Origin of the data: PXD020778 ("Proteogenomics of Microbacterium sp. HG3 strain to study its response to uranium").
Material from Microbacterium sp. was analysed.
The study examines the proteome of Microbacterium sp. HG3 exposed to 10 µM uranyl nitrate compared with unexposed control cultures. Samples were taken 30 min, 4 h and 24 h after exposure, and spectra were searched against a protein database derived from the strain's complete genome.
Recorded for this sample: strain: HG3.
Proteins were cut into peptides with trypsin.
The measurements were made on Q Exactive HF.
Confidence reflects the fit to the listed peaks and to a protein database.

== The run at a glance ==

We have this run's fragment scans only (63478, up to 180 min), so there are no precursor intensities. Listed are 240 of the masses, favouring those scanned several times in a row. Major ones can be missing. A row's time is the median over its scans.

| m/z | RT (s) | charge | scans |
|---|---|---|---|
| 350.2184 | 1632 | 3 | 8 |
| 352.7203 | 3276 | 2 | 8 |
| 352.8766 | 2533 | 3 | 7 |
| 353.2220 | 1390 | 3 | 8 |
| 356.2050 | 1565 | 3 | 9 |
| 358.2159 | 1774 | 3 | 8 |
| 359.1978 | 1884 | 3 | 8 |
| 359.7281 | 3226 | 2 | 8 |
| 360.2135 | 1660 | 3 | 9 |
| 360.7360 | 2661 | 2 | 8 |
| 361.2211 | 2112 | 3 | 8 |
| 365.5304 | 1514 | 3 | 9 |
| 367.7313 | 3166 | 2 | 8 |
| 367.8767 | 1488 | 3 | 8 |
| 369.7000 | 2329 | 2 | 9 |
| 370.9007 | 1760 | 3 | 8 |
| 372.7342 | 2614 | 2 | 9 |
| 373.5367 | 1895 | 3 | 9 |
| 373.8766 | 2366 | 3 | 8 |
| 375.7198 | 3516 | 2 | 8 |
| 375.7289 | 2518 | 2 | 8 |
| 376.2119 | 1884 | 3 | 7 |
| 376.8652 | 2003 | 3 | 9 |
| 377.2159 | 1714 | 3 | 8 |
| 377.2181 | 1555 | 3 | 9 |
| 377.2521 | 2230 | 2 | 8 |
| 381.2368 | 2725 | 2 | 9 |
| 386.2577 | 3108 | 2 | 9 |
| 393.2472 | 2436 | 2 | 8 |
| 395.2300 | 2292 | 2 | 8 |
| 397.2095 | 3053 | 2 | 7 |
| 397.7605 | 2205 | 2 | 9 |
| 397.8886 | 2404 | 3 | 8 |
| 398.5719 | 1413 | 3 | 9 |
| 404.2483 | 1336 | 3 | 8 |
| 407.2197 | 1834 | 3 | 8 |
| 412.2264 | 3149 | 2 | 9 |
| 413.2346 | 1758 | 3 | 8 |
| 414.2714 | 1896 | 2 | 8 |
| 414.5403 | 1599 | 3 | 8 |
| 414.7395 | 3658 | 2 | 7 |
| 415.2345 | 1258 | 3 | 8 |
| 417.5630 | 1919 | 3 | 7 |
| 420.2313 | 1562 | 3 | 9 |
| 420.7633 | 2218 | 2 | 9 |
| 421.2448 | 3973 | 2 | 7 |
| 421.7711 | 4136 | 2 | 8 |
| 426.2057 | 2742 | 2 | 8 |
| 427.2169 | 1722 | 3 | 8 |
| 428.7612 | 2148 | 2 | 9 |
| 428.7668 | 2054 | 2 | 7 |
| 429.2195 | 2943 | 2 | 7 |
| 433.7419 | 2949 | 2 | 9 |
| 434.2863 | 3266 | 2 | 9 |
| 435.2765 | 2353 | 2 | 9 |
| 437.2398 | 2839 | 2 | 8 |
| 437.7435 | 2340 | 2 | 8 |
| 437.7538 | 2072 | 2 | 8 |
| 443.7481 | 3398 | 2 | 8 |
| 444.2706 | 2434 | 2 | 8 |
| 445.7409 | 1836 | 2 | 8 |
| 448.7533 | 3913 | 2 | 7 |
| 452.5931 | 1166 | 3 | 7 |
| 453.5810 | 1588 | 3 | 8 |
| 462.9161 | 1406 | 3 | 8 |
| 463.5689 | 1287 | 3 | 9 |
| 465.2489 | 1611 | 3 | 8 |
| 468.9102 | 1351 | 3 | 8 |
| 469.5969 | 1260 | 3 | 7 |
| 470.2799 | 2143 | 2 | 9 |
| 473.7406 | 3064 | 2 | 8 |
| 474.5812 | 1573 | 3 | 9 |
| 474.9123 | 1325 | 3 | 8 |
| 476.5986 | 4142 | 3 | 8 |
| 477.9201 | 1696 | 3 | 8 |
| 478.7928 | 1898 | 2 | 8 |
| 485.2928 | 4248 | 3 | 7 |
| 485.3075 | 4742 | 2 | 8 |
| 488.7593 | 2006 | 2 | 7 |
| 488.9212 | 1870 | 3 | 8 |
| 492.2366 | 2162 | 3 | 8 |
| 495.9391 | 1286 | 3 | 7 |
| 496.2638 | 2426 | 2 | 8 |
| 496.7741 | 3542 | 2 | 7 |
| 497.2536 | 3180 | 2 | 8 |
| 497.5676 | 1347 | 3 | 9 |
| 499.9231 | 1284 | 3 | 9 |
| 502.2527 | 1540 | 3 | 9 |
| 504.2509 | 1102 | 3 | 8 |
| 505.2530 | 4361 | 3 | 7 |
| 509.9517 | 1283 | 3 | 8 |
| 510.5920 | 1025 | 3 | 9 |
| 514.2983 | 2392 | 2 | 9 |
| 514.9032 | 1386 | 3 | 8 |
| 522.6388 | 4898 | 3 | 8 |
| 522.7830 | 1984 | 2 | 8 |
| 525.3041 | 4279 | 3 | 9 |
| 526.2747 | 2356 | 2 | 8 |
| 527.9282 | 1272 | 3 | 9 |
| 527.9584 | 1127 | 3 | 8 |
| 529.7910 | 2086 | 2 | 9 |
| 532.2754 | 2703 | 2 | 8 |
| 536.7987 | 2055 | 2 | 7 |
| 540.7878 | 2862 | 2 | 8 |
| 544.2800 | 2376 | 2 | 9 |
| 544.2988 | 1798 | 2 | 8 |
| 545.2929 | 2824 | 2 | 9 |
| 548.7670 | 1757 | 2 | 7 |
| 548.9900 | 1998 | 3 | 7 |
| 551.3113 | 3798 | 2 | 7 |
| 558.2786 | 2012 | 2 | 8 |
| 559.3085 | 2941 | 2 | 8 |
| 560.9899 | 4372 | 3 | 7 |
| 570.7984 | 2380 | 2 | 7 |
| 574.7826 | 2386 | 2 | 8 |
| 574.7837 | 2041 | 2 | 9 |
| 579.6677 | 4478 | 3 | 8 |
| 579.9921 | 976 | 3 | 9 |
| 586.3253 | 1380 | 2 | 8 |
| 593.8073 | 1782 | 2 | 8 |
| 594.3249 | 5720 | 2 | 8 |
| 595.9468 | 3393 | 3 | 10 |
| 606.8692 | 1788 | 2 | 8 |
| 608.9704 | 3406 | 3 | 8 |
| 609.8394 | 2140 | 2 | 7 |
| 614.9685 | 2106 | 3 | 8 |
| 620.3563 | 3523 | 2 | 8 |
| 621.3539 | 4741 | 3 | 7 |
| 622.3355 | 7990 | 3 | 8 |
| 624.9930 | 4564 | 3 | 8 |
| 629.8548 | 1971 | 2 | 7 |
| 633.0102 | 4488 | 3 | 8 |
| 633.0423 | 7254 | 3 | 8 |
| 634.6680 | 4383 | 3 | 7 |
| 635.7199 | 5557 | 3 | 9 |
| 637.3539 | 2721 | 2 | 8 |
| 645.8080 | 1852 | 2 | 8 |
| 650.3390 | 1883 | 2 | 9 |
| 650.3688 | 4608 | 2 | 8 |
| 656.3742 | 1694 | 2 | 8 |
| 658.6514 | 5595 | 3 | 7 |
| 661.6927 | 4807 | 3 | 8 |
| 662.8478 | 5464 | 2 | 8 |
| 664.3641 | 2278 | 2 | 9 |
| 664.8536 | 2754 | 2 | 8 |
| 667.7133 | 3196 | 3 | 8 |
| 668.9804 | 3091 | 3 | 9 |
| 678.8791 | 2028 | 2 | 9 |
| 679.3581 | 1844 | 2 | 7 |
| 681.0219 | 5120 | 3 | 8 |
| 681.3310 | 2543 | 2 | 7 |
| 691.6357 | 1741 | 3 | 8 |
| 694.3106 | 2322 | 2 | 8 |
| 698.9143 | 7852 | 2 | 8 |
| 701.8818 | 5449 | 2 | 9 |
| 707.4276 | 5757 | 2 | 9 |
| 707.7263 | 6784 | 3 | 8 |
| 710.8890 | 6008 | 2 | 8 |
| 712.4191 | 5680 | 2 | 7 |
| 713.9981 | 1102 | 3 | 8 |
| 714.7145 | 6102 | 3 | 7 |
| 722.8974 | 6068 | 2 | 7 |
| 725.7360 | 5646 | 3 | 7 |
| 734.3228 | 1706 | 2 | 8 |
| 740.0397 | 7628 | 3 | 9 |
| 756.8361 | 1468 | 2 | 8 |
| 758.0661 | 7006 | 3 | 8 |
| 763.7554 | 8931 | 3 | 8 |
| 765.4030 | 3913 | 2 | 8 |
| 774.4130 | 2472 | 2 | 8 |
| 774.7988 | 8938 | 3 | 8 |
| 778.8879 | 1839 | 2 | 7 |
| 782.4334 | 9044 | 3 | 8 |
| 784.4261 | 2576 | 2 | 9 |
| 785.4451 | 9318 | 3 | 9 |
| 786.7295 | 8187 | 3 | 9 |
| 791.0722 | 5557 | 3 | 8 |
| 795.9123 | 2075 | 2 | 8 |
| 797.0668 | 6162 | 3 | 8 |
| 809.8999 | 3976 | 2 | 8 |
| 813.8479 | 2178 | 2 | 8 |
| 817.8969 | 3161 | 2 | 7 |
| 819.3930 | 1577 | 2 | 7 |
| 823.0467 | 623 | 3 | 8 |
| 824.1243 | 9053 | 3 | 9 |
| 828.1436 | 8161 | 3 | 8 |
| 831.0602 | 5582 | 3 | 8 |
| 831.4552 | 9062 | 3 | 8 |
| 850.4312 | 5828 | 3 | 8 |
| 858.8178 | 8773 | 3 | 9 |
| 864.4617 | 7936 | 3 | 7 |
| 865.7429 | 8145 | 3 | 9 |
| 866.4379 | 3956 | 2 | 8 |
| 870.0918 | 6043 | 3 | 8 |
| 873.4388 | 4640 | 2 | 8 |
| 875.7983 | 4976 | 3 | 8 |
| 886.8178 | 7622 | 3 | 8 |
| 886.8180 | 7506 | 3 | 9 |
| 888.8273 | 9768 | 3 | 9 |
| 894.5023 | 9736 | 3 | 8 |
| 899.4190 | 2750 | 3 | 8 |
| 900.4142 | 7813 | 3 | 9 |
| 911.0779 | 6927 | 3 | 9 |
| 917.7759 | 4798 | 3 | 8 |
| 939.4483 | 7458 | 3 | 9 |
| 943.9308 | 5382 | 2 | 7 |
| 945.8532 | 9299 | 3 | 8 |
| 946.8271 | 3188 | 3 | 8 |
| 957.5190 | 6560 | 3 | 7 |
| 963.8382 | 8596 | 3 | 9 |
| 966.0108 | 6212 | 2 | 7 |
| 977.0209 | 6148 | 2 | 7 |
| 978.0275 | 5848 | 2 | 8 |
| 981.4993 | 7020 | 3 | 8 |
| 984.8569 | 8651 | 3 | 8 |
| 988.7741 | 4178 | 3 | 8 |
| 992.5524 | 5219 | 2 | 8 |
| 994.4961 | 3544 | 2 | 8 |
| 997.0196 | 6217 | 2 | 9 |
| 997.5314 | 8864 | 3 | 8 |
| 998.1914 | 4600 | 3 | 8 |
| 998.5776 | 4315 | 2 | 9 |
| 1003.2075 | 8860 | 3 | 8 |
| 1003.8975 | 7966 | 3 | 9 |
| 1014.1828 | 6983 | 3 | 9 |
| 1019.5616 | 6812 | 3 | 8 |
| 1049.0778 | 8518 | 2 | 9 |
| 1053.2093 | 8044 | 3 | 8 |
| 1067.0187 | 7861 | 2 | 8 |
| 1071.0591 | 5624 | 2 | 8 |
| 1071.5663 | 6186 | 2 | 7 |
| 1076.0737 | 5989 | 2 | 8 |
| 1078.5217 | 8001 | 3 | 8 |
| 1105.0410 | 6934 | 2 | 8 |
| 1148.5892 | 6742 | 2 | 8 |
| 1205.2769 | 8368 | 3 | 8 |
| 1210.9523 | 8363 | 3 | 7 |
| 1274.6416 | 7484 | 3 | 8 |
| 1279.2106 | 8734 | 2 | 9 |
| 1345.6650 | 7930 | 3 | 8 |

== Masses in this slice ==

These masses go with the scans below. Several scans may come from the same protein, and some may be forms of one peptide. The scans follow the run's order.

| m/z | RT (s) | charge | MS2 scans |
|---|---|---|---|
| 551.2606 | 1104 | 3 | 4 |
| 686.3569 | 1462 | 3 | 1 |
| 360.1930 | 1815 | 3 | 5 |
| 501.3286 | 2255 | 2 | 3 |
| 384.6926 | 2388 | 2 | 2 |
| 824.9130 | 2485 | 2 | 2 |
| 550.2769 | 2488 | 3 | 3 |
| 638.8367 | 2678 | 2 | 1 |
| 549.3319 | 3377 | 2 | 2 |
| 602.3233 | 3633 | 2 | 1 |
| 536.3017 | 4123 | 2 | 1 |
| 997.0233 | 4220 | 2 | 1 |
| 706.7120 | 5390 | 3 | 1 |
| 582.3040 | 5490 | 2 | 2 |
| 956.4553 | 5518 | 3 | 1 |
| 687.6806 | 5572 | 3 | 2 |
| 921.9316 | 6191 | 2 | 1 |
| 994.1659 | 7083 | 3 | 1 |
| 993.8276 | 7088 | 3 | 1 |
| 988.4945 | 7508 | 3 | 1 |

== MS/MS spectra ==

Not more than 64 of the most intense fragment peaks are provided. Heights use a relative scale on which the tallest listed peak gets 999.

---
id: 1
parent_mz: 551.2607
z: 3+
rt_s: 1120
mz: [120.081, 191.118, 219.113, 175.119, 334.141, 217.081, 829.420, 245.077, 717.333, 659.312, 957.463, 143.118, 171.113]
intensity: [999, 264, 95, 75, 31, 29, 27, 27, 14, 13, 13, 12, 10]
Peaks accounted for:
175.119 y1 +R
717.333 y13(2+)
219.113 b2 +FA
334.141 b3 +D
659.312 y5-NH3
829.420 y7-NH3
957.463 y9-NH3
191.118 a2
143.118 internal-GL-CO
171.113 internal-GL
217.081 internal-SE
245.077 internal-DE
120.081 imm(F)
First choice: FADENTGAGLSERER (possible, 60%)

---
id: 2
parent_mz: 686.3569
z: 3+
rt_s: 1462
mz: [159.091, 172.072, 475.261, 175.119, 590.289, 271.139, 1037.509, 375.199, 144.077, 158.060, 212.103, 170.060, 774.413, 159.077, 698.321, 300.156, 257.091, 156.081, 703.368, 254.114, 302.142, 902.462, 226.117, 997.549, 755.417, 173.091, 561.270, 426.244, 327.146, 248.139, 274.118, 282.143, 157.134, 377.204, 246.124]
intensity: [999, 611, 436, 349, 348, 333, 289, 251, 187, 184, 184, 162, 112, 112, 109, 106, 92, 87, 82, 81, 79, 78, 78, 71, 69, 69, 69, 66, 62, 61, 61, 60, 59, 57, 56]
Peaks accounted for:
175.119 y1 +R
475.261 y5
590.289 y6 +D
703.368 y7 +I
774.413 y8 +A
902.462 y9 +Q
274.118 b2 +WS
302.142 y3-NH3
327.146 b3-H2O
246.124 a2
159.077 internal-SA
226.117 internal-PAG
300.156 internal-AID
159.091 imm(W)
First choice: WSAETKRPAGAQAIDGVSGR (probable, 90%)
Another precursor seems to contribute: NGVDAIYTADPNKHADAER, 3+, precursor 686.33. Ions: b2 172.072, b3 271.139, y3 375.199, y6 698.321, y9 1037.509

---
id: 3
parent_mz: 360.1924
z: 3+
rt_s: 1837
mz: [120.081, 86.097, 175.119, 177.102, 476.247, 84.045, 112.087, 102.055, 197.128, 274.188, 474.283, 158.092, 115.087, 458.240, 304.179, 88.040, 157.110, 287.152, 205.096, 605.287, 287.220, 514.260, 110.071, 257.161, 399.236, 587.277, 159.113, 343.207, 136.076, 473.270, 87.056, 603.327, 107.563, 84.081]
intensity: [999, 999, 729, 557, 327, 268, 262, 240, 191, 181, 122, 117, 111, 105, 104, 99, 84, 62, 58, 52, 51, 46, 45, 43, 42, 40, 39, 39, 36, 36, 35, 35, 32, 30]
Peaks accounted for:
175.119 y1 +R
274.188 y2 +V
476.247 y4 +DS
605.287 y5 +E
205.096 b2 +GF
474.283 b4 +RL
603.327 b5 +E
157.110 y1-H2O
158.092 y1-NH3
257.161 y2-NH3
343.207 y3-H2O
458.240 y4-H2O
587.277 y5-H2O
177.102 a2
304.179 internal-FR
399.236 internal-RLE
514.260 internal-RLED
84.045 imm(E-H2O)
86.097 imm(L/I)
88.040 imm(D)
102.055 imm(E)
112.087 imm(R-NH3)
120.081 imm(F)
First choice: GFRLEDSVR (confident, 99%)

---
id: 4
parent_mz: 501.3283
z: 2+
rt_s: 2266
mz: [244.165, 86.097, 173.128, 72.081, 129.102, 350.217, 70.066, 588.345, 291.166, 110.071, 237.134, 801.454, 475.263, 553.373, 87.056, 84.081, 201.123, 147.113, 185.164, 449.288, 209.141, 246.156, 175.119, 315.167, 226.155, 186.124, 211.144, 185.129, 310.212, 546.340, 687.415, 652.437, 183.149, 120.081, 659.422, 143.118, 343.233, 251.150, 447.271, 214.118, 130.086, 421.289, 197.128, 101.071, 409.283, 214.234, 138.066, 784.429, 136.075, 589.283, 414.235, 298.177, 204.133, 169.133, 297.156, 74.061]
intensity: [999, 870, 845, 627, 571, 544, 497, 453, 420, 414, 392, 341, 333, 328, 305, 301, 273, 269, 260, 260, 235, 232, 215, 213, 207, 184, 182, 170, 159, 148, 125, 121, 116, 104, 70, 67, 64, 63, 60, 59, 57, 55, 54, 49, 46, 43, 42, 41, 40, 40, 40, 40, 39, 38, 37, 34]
Peaks accounted for:
147.113 y1 +K
244.165 y2 +P
343.233 y3 +V
553.373 y5 +PI
652.437 y6 +V
350.217 b3 +VLH
449.288 b4 +V
546.340 b5 +P
659.422 b6 +I
129.102 y1-H2O
130.086 y1-NH3
226.155 y2-H2O
185.164 a2
421.289 a4
169.133 internal-VP-CO
183.149 internal-PI-CO
197.128 internal-VP
209.141 internal-HV-CO
211.144 internal-PI
237.134 internal-HV
251.150 internal-LH
310.212 internal-VPI
409.283 internal-VPIV
447.271 internal-LHVP
70.066 imm(P)
72.081 imm(V)
84.081 imm(K-NH3)
86.097 imm(L/I)
110.071 imm(H)
First choice: VLHVPIVPK (confident, 98%)

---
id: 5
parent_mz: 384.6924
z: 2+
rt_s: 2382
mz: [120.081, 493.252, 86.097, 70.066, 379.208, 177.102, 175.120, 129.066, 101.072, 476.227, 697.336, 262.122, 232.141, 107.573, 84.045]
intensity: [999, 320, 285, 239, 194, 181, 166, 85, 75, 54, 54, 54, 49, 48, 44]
Peaks accounted for:
175.120 y1 +R
232.141 y2 +G
379.208 y3 +F
493.252 y4 +N
697.336 y6 +GF
129.066 b2 +AG
476.227 y4-NH3
101.072 a2
120.081 imm(F)
First choice: AGFNFGR (confident, 99%)

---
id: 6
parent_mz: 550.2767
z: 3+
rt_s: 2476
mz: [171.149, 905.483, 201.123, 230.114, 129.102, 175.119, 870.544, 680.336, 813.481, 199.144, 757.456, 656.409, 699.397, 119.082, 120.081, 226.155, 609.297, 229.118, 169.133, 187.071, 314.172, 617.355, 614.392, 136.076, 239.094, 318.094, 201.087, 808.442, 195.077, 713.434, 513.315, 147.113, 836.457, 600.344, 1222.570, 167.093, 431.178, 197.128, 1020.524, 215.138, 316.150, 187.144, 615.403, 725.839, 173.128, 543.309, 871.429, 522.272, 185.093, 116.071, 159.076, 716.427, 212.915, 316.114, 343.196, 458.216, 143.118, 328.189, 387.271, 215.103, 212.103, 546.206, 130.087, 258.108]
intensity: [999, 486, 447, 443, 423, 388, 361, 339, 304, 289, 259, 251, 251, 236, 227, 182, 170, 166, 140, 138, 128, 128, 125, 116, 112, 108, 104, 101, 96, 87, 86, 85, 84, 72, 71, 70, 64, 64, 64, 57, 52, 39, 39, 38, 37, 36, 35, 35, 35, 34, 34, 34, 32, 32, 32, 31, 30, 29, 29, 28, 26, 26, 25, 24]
Peaks accounted for:
175.119 y1 +R
522.272 y4 +AFE
609.297 y5 +S
680.336 y6 +A
808.442 y7 +K
905.483 y8 +P
1020.524 y9 +D
1222.570 y11 +SD
725.839 y13(2+) +DL
199.144 b2 +VV
314.172 b3 +D
171.149 a2
316.150 internal-DLS
318.094 internal-SDD
328.189 internal-VDL
431.178 internal-DLSD
120.081 imm(F)
First choice: VVDLSDDPKASAFER (confident, 99%)
Another precursor seems to contribute: TQITPTAVIR, 2+, precursor 550.33. Ions: b2 230.114, b3 343.196, y3 387.271, y6 656.409, y7 757.456, y8 870.544

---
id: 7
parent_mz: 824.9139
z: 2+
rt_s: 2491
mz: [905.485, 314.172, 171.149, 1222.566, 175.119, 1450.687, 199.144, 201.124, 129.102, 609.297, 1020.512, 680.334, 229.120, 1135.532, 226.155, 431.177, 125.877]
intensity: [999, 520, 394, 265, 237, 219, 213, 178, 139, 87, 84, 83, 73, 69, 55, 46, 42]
The same neutral mass as scan 6, at another charge and at about the same time. Shared peaks include that scan's b2, b3, y1, y5, y6, y8, y9 and y11.
Peaks accounted for:
175.119 y1 +R
609.297 y5
680.334 y6 +A
905.485 y8 +PK
1020.512 y9 +D
1135.532 y10 +D
1222.566 y11 +S
1450.687 y13 +DL
199.144 b2 +VV
314.172 b3 +D
171.149 a2
201.124 internal-LS
226.155 internal-PK
229.120 internal-DL
431.177 internal-DLSD
First choice: VVDLSDDPKASAFER (confident, 99%)

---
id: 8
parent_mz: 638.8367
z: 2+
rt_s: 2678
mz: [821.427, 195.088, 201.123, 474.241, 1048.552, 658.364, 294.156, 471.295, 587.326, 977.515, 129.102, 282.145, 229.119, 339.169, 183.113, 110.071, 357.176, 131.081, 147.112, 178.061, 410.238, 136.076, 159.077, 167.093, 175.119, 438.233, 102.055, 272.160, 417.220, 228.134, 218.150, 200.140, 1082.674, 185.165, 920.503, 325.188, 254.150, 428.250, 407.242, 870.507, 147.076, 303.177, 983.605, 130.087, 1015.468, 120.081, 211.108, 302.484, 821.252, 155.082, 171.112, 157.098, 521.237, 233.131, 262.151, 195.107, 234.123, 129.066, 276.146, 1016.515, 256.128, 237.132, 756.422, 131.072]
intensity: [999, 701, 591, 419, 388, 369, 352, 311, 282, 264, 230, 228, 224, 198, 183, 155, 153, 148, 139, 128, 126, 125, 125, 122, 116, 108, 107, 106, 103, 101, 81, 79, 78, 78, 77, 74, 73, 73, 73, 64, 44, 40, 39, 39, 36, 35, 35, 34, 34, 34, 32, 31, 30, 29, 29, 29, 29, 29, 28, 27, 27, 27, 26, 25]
Peaks accounted for:
175.119 y1 +R
303.177 y3 +GA
417.220 y5 +GG
474.241 y6 +G
587.326 y7 +L
658.364 y8 +A
821.427 y9 +Y
920.503 y10 +V
977.515 y11 +G
1048.552 y12 +A
229.119 b2 +EV
357.176 b4 +AG
211.108 b2-H2O
282.145 b3-H2O
339.169 b4-H2O
438.233 b5-H2O
102.055 a1
201.123 a2
272.160 a3
129.066 internal-AG
129.102 internal-GV-CO
157.098 internal-GV
171.112 internal-VA
228.134 internal-VAG
136.076 imm(Y)
First choice: EVAGVYALGGGGAR (confident, 99%)
Another precursor seems to contribute: GHVLLEGVPGVAK, 2+, precursor 638.37. Ions: y1 147.112, b2 195.088, y2 218.150, b3 294.156, b4 407.242, y5 471.295, y8 756.422

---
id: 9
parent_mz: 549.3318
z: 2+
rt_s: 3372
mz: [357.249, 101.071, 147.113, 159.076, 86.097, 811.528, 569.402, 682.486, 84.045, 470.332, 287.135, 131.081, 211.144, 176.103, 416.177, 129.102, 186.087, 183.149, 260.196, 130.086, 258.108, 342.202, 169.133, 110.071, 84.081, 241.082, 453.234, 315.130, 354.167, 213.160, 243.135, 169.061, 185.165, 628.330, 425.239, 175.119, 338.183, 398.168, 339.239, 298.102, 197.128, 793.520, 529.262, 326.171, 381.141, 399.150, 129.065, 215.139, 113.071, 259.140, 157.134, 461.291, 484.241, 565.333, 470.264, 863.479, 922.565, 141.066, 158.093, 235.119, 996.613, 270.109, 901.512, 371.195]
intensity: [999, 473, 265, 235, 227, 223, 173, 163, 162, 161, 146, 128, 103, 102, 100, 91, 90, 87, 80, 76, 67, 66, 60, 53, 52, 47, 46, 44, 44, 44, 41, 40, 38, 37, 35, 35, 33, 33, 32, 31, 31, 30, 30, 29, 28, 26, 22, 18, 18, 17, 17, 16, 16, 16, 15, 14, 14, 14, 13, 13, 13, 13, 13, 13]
Peaks accounted for:
147.113 y1 +K
260.196 y2 +L
357.249 y3 +P
470.332 y4 +I
569.402 y5 +V
682.486 y6 +I
811.528 y7 +E
996.613 y9 +GQ
159.076 b2 +TG
287.135 b3 +Q
416.177 b4 +E
529.262 b5 +I
628.330 b6 +V
129.102 y1-H2O
130.086 y1-NH3
339.239 y3-H2O
793.520 y7-H2O
922.565 y8-NH3
461.291 y8-H2O(2+)
141.066 b2-H2O
270.109 b3-NH3
398.168 b4-H2O
399.150 b4-NH3
131.081 a2
259.140 a3
158.093 internal-GQ-CO
183.149 internal-IP-CO
185.165 internal-IV-CO
186.087 internal-GQ
211.144 internal-IP
213.160 internal-IV
215.139 internal-EI-CO
243.135 internal-EI
258.108 internal-QE
315.130 internal-GQE
342.202 internal-EIV
371.195 internal-QEI
470.264 internal-QEIV
84.045 imm(E-H2O)
84.081 imm(K-NH3)
86.097 imm(L/I)
101.071 imm(Q)
First choice: TGQEIVIPLK (confident, 99%)

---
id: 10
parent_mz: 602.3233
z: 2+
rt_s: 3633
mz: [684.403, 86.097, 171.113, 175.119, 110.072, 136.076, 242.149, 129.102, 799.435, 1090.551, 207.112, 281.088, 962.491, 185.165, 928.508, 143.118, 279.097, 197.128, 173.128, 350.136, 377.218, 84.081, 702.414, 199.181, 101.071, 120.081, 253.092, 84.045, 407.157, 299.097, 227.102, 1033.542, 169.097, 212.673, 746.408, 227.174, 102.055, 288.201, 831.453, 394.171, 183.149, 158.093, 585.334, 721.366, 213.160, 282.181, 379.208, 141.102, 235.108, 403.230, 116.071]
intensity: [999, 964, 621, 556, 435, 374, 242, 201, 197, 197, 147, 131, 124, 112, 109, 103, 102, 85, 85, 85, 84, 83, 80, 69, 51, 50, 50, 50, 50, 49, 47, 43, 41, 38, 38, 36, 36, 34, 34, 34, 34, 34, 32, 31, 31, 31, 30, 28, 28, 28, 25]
Peaks accounted for:
175.119 y1 +R
403.230 y3 +LD
684.403 y6 +PAL
799.435 y7 +D
962.491 y8 +Y
1090.551 y10 +GA
171.113 b2 +LG
242.149 b3 +A
158.093 y1-NH3
143.118 a2
141.102 internal-PA-CO
169.097 internal-PA
199.181 internal-LL-CO
207.112 internal-AY-CO
227.174 internal-LL
235.108 internal-AY
279.097 internal-YD
282.181 internal-PAL
350.136 internal-AYD
407.157 internal-GAYD
86.097 imm(L/I)
136.076 imm(Y)
First choice: LGAYDPALLDR (confident, 99%)

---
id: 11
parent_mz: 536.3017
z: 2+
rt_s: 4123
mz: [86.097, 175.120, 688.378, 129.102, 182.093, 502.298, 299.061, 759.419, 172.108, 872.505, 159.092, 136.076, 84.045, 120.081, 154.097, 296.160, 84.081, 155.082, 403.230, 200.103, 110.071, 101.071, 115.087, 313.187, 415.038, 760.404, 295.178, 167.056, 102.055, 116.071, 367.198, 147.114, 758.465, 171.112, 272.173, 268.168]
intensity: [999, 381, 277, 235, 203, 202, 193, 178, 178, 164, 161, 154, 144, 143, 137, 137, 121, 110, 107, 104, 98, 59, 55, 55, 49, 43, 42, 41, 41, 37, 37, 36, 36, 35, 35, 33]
Peaks accounted for:
175.120 y1 +R
403.230 y3 +ID
502.298 y4 +V
688.378 y5 +W
759.419 y6 +A
872.505 y7 +L
200.103 b2 +QA
313.187 b3 +L
182.093 b2-H2O
295.178 b3-H2O
296.160 b3-NH3
367.198 b4-NH3
101.071 a1
172.108 a2
84.045 imm(Q-NH3)
86.097 imm(L/I)
159.092 imm(W)
First choice: QALAWVIDR (confident, 99%)

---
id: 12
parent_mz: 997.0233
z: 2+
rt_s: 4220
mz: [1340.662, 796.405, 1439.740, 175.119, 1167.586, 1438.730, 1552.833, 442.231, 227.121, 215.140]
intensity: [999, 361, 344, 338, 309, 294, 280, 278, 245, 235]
Peaks accounted for:
175.119 y1 +R
796.405 y8
1167.586 y11 +EEL
1438.730 y14 +VTA
442.231 b5
1439.740 y14 iso1
First choice: AAIGEIVTAEELGGGELHAR (probable, 90%)

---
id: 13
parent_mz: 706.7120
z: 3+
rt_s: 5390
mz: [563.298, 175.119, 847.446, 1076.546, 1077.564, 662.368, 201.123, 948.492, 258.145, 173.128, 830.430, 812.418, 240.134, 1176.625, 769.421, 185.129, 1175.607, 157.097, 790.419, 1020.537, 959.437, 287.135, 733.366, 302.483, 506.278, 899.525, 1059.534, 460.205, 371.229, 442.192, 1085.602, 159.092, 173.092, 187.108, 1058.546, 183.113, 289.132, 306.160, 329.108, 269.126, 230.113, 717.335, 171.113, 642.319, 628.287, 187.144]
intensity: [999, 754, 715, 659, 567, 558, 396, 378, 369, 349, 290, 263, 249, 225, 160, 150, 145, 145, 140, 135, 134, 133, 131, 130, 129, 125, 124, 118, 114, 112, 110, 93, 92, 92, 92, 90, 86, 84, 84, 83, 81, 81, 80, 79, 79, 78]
Peaks accounted for:
175.119 y1 +R
306.160 y2 +M
506.278 y4 +TV
563.298 y5 +G
662.368 y6 +V
790.419 y7 +Q
847.446 y8 +G
948.492 y9 +T
1076.546 y11 +GA
1175.607 y12 +V
201.123 b2 +IS
460.205 b5 +DSG
830.430 b9
289.132 y2-NH3
1058.546 y11-H2O
1059.534 y11-NH3
183.113 b2-H2O
442.192 b5-H2O
642.319 b7-H2O
812.418 b9-H2O
173.128 a2
157.097 internal-VG
171.113 internal-GL
173.092 internal-AT
185.129 internal-AI
187.108 internal-SV
230.113 internal-GAT
240.134 internal-SGL-H2O
258.145 internal-SGL
269.126 internal-TGQ-H2O
287.135 internal-TGQ
371.229 internal-LSVA
First choice: ISDSGLSVAIVGATGQVGTVMR (confident, 99%)

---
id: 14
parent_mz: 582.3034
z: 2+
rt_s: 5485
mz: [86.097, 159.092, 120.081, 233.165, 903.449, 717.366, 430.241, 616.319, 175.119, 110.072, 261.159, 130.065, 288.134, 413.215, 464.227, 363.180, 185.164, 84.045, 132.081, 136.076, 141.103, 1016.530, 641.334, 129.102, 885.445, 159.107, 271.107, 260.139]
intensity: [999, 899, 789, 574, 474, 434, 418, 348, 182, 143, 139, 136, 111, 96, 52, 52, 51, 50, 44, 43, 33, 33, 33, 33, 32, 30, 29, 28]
Peaks accounted for:
175.119 y1 +R
430.241 y4 +PAS
616.319 y5 +W
717.366 y6 +T
903.449 y7 +W
1016.530 y8 +L
261.159 b2 +FL
413.215 y4-NH3
885.445 y7-H2O
233.165 a2
260.139 internal-WT-CO
288.134 internal-WT
86.097 imm(L/I)
120.081 imm(F)
159.092 imm(W)
First choice: FLWTWPASR (confident, 99%)

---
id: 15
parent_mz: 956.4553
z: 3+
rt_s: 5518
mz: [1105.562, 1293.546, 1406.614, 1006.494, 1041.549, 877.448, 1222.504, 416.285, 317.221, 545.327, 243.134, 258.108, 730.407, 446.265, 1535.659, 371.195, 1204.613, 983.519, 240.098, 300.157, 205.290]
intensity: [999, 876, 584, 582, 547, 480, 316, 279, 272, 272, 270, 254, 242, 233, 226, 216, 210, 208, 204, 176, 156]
Peaks accounted for:
317.221 y3 +GIK
446.265 y4 +E
545.327 y5 +V
730.407 y7 +GQ
877.448 y8 +M[+15.9949]
1006.494 y9 +E
1105.562 y10 +V
1204.613 y11 +V
1222.504 b11
1293.546 b12 +A
1406.614 b13 +L
1535.659 b14 +E
240.098 internal-EQ-H2O
243.134 internal-LE
258.108 internal-EQ
300.157 internal-DAL
371.195 internal-LEQ
First choice: MTTTSHFDSVDALEQVVEM[+15.9949]GQVEGIK (probable, 90%)

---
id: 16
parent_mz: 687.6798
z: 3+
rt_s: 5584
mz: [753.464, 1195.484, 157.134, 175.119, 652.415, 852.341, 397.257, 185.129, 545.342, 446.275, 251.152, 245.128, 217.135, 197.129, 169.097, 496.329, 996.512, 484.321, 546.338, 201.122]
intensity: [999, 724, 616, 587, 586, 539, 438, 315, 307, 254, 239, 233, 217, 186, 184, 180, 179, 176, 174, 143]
Peaks accounted for:
397.257 y3 +HLK
496.329 y4 +V
652.415 y6 +GV
753.464 y7 +T
245.128 b2 +FP
852.341 b7
1195.484 b10 +LDD
217.135 a2
197.129 internal-PV
251.152 internal-HL
First choice: FPVYDDDLDDITGVVHLK (probable, 90%)

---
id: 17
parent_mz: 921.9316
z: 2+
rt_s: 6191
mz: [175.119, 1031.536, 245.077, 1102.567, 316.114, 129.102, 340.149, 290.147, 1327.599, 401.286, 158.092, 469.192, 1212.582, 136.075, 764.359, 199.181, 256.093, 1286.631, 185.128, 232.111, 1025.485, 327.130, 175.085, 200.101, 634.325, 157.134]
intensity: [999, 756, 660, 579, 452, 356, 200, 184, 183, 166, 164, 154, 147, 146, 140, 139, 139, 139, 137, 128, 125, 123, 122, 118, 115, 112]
Peaks accounted for: -
First choice: unknown

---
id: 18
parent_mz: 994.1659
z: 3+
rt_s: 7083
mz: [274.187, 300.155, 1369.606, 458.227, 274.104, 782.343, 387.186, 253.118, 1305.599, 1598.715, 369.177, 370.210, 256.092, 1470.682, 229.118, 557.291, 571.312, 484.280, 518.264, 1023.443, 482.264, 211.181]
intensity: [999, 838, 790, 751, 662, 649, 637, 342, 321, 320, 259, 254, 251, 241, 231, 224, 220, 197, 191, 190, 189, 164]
Peaks accounted for:
782.343 y6
1369.606 y11
1598.715 y14 +GAT
274.104 b3 +ASD
387.186 b4 +L
458.227 b5 +A
571.312 b6 +L
256.092 b3-H2O
369.177 b4-H2O
229.118 internal-DL
300.155 internal-DLA
First choice: ASDLALVEALALDVGATPLEM[+15.9949]TPEEHDR picked at isotope +1 (probable, 90%)

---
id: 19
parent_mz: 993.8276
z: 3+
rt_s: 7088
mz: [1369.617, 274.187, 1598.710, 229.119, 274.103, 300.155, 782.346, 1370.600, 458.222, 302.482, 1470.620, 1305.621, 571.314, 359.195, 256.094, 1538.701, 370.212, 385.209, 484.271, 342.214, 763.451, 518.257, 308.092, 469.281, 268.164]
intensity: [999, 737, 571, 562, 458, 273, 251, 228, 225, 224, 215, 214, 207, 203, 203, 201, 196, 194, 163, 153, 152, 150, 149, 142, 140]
Peaks accounted for:
782.346 y6
1369.617 y11
1598.710 y14 +GAT
274.103 b3 +ASD
458.222 b5 +LA
571.314 b6 +L
256.094 b3-H2O
229.119 internal-DL
300.155 internal-DLA
385.209 internal-EALA
First choice: ASDLALVEALALDVGATPLEM[+15.9949]TPEEHDR (possible, 60%)

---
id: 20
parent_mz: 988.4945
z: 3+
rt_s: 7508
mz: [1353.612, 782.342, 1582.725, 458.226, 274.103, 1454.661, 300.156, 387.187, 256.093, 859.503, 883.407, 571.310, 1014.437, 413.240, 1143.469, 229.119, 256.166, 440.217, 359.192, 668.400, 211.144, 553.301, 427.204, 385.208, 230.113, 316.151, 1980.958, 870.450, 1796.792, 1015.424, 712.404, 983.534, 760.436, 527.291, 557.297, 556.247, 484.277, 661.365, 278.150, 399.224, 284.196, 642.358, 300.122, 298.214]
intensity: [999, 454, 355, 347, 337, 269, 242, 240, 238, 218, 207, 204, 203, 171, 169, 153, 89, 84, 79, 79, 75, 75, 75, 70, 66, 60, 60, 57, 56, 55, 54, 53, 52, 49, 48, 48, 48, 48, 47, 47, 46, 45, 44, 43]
Peaks accounted for:
427.204 y3 +HDR
556.247 y4 +E
782.342 y6 +PE
1014.437 y8 +MT
1143.469 y9 +E
1353.612 y11 +PL
1454.661 y12 +T
1582.725 y14 +GA
1796.792 y16 +DV
1980.958 y18 +AL
274.103 b3 +ASD
387.187 b4 +L
458.226 b5 +A
571.310 b6 +L
870.450 b9 +VEA
983.534 b10 +L
256.093 b3-H2O
440.217 b5-H2O
553.301 b6-H2O
359.192 a4
211.144 internal-PL
229.119 internal-DL
230.113 internal-GAT
256.166 internal-ALA
284.196 internal-ALV
298.214 internal-LAL
300.156 internal-DLA
316.151 internal-SDL
385.208 internal-EALA
399.224 internal-ALDV
413.240 internal-DLAL
First choice: ASDLALVEALALDVGATPLEMTPEEHDR (confident, 99%)

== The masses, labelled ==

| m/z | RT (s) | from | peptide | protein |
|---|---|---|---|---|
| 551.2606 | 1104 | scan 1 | FADENTGAGLSERER (uncertain) | - |
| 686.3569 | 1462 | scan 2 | WSAETKRPAGAQAIDGVSGR | - |
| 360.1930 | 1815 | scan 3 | GFRLEDSVR | - |
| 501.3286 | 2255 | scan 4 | VLHVPIVPK | ABC transporter substrate-binding protein (A0ACD4B7I7) |
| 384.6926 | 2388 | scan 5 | AGFNFGR | ABC transporter substrate-binding protein (A0ACD4B7I7) |
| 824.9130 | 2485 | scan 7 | VVDLSDDPKASAFER | - |
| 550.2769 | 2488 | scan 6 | VVDLSDDPKASAFER | - |
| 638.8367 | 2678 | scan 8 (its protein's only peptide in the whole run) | EVAGVYALGGGGAR | Stress-like protein (Gls24) (A0A147EUJ1) (rests on one peptide) |
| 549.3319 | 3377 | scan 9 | TGQEIVIPLK | - |
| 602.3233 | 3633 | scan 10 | LGAYDPALLDR | - |
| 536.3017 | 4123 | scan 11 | QALAWVIDR | ABC transporter substrate-binding protein (A0ACD4B7I7) |
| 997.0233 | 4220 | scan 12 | AAIGEIVTAEELGGGELHAR | Acetyl-CoA carboxylase subunit beta (A0A4Y4B5J5) |
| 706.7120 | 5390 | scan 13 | ISDSGLSVAIVGATGQVGTVMR | - |
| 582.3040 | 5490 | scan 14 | FLWTWPASR | Acetyl-CoA carboxylase subunit beta (A0A4Y4B5J5) |
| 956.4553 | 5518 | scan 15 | MTTTSHFDSVDALEQVVEM[+15.9949]GQVEGIK | - |
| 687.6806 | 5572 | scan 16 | FPVYDDDLDDITGVVHLK | - |
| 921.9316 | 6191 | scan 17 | not assigned | - |
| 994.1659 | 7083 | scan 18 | ASDLALVEALALDVGATPLEM[+15.9949]TPEEHDR picked at isotope +1 | - |
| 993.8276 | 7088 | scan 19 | ASDLALVEALALDVGATPLEM[+15.9949]TPEEHDR (uncertain) | - |
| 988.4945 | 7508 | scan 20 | ASDLALVEALALDVGATPLEMTPEEHDR | - |

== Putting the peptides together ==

- Scans 4, 5 and 11: 3 peptides of ABC transporter substrate-binding protein (NMQ05_01785, A0ACD4B7I7, Microbacterium maritypicum). These scans cover residues 168-176, 300-308 and 460-466 of its 553 residues.
- Scans 12 and 14: 2 peptides of Acetyl-CoA carboxylase subunit beta (MLI01_08570, A0A4Y4B5J5, Microbacterium maritypicum). These scans cover residues 204-223 and 415-423 of its 517 residues.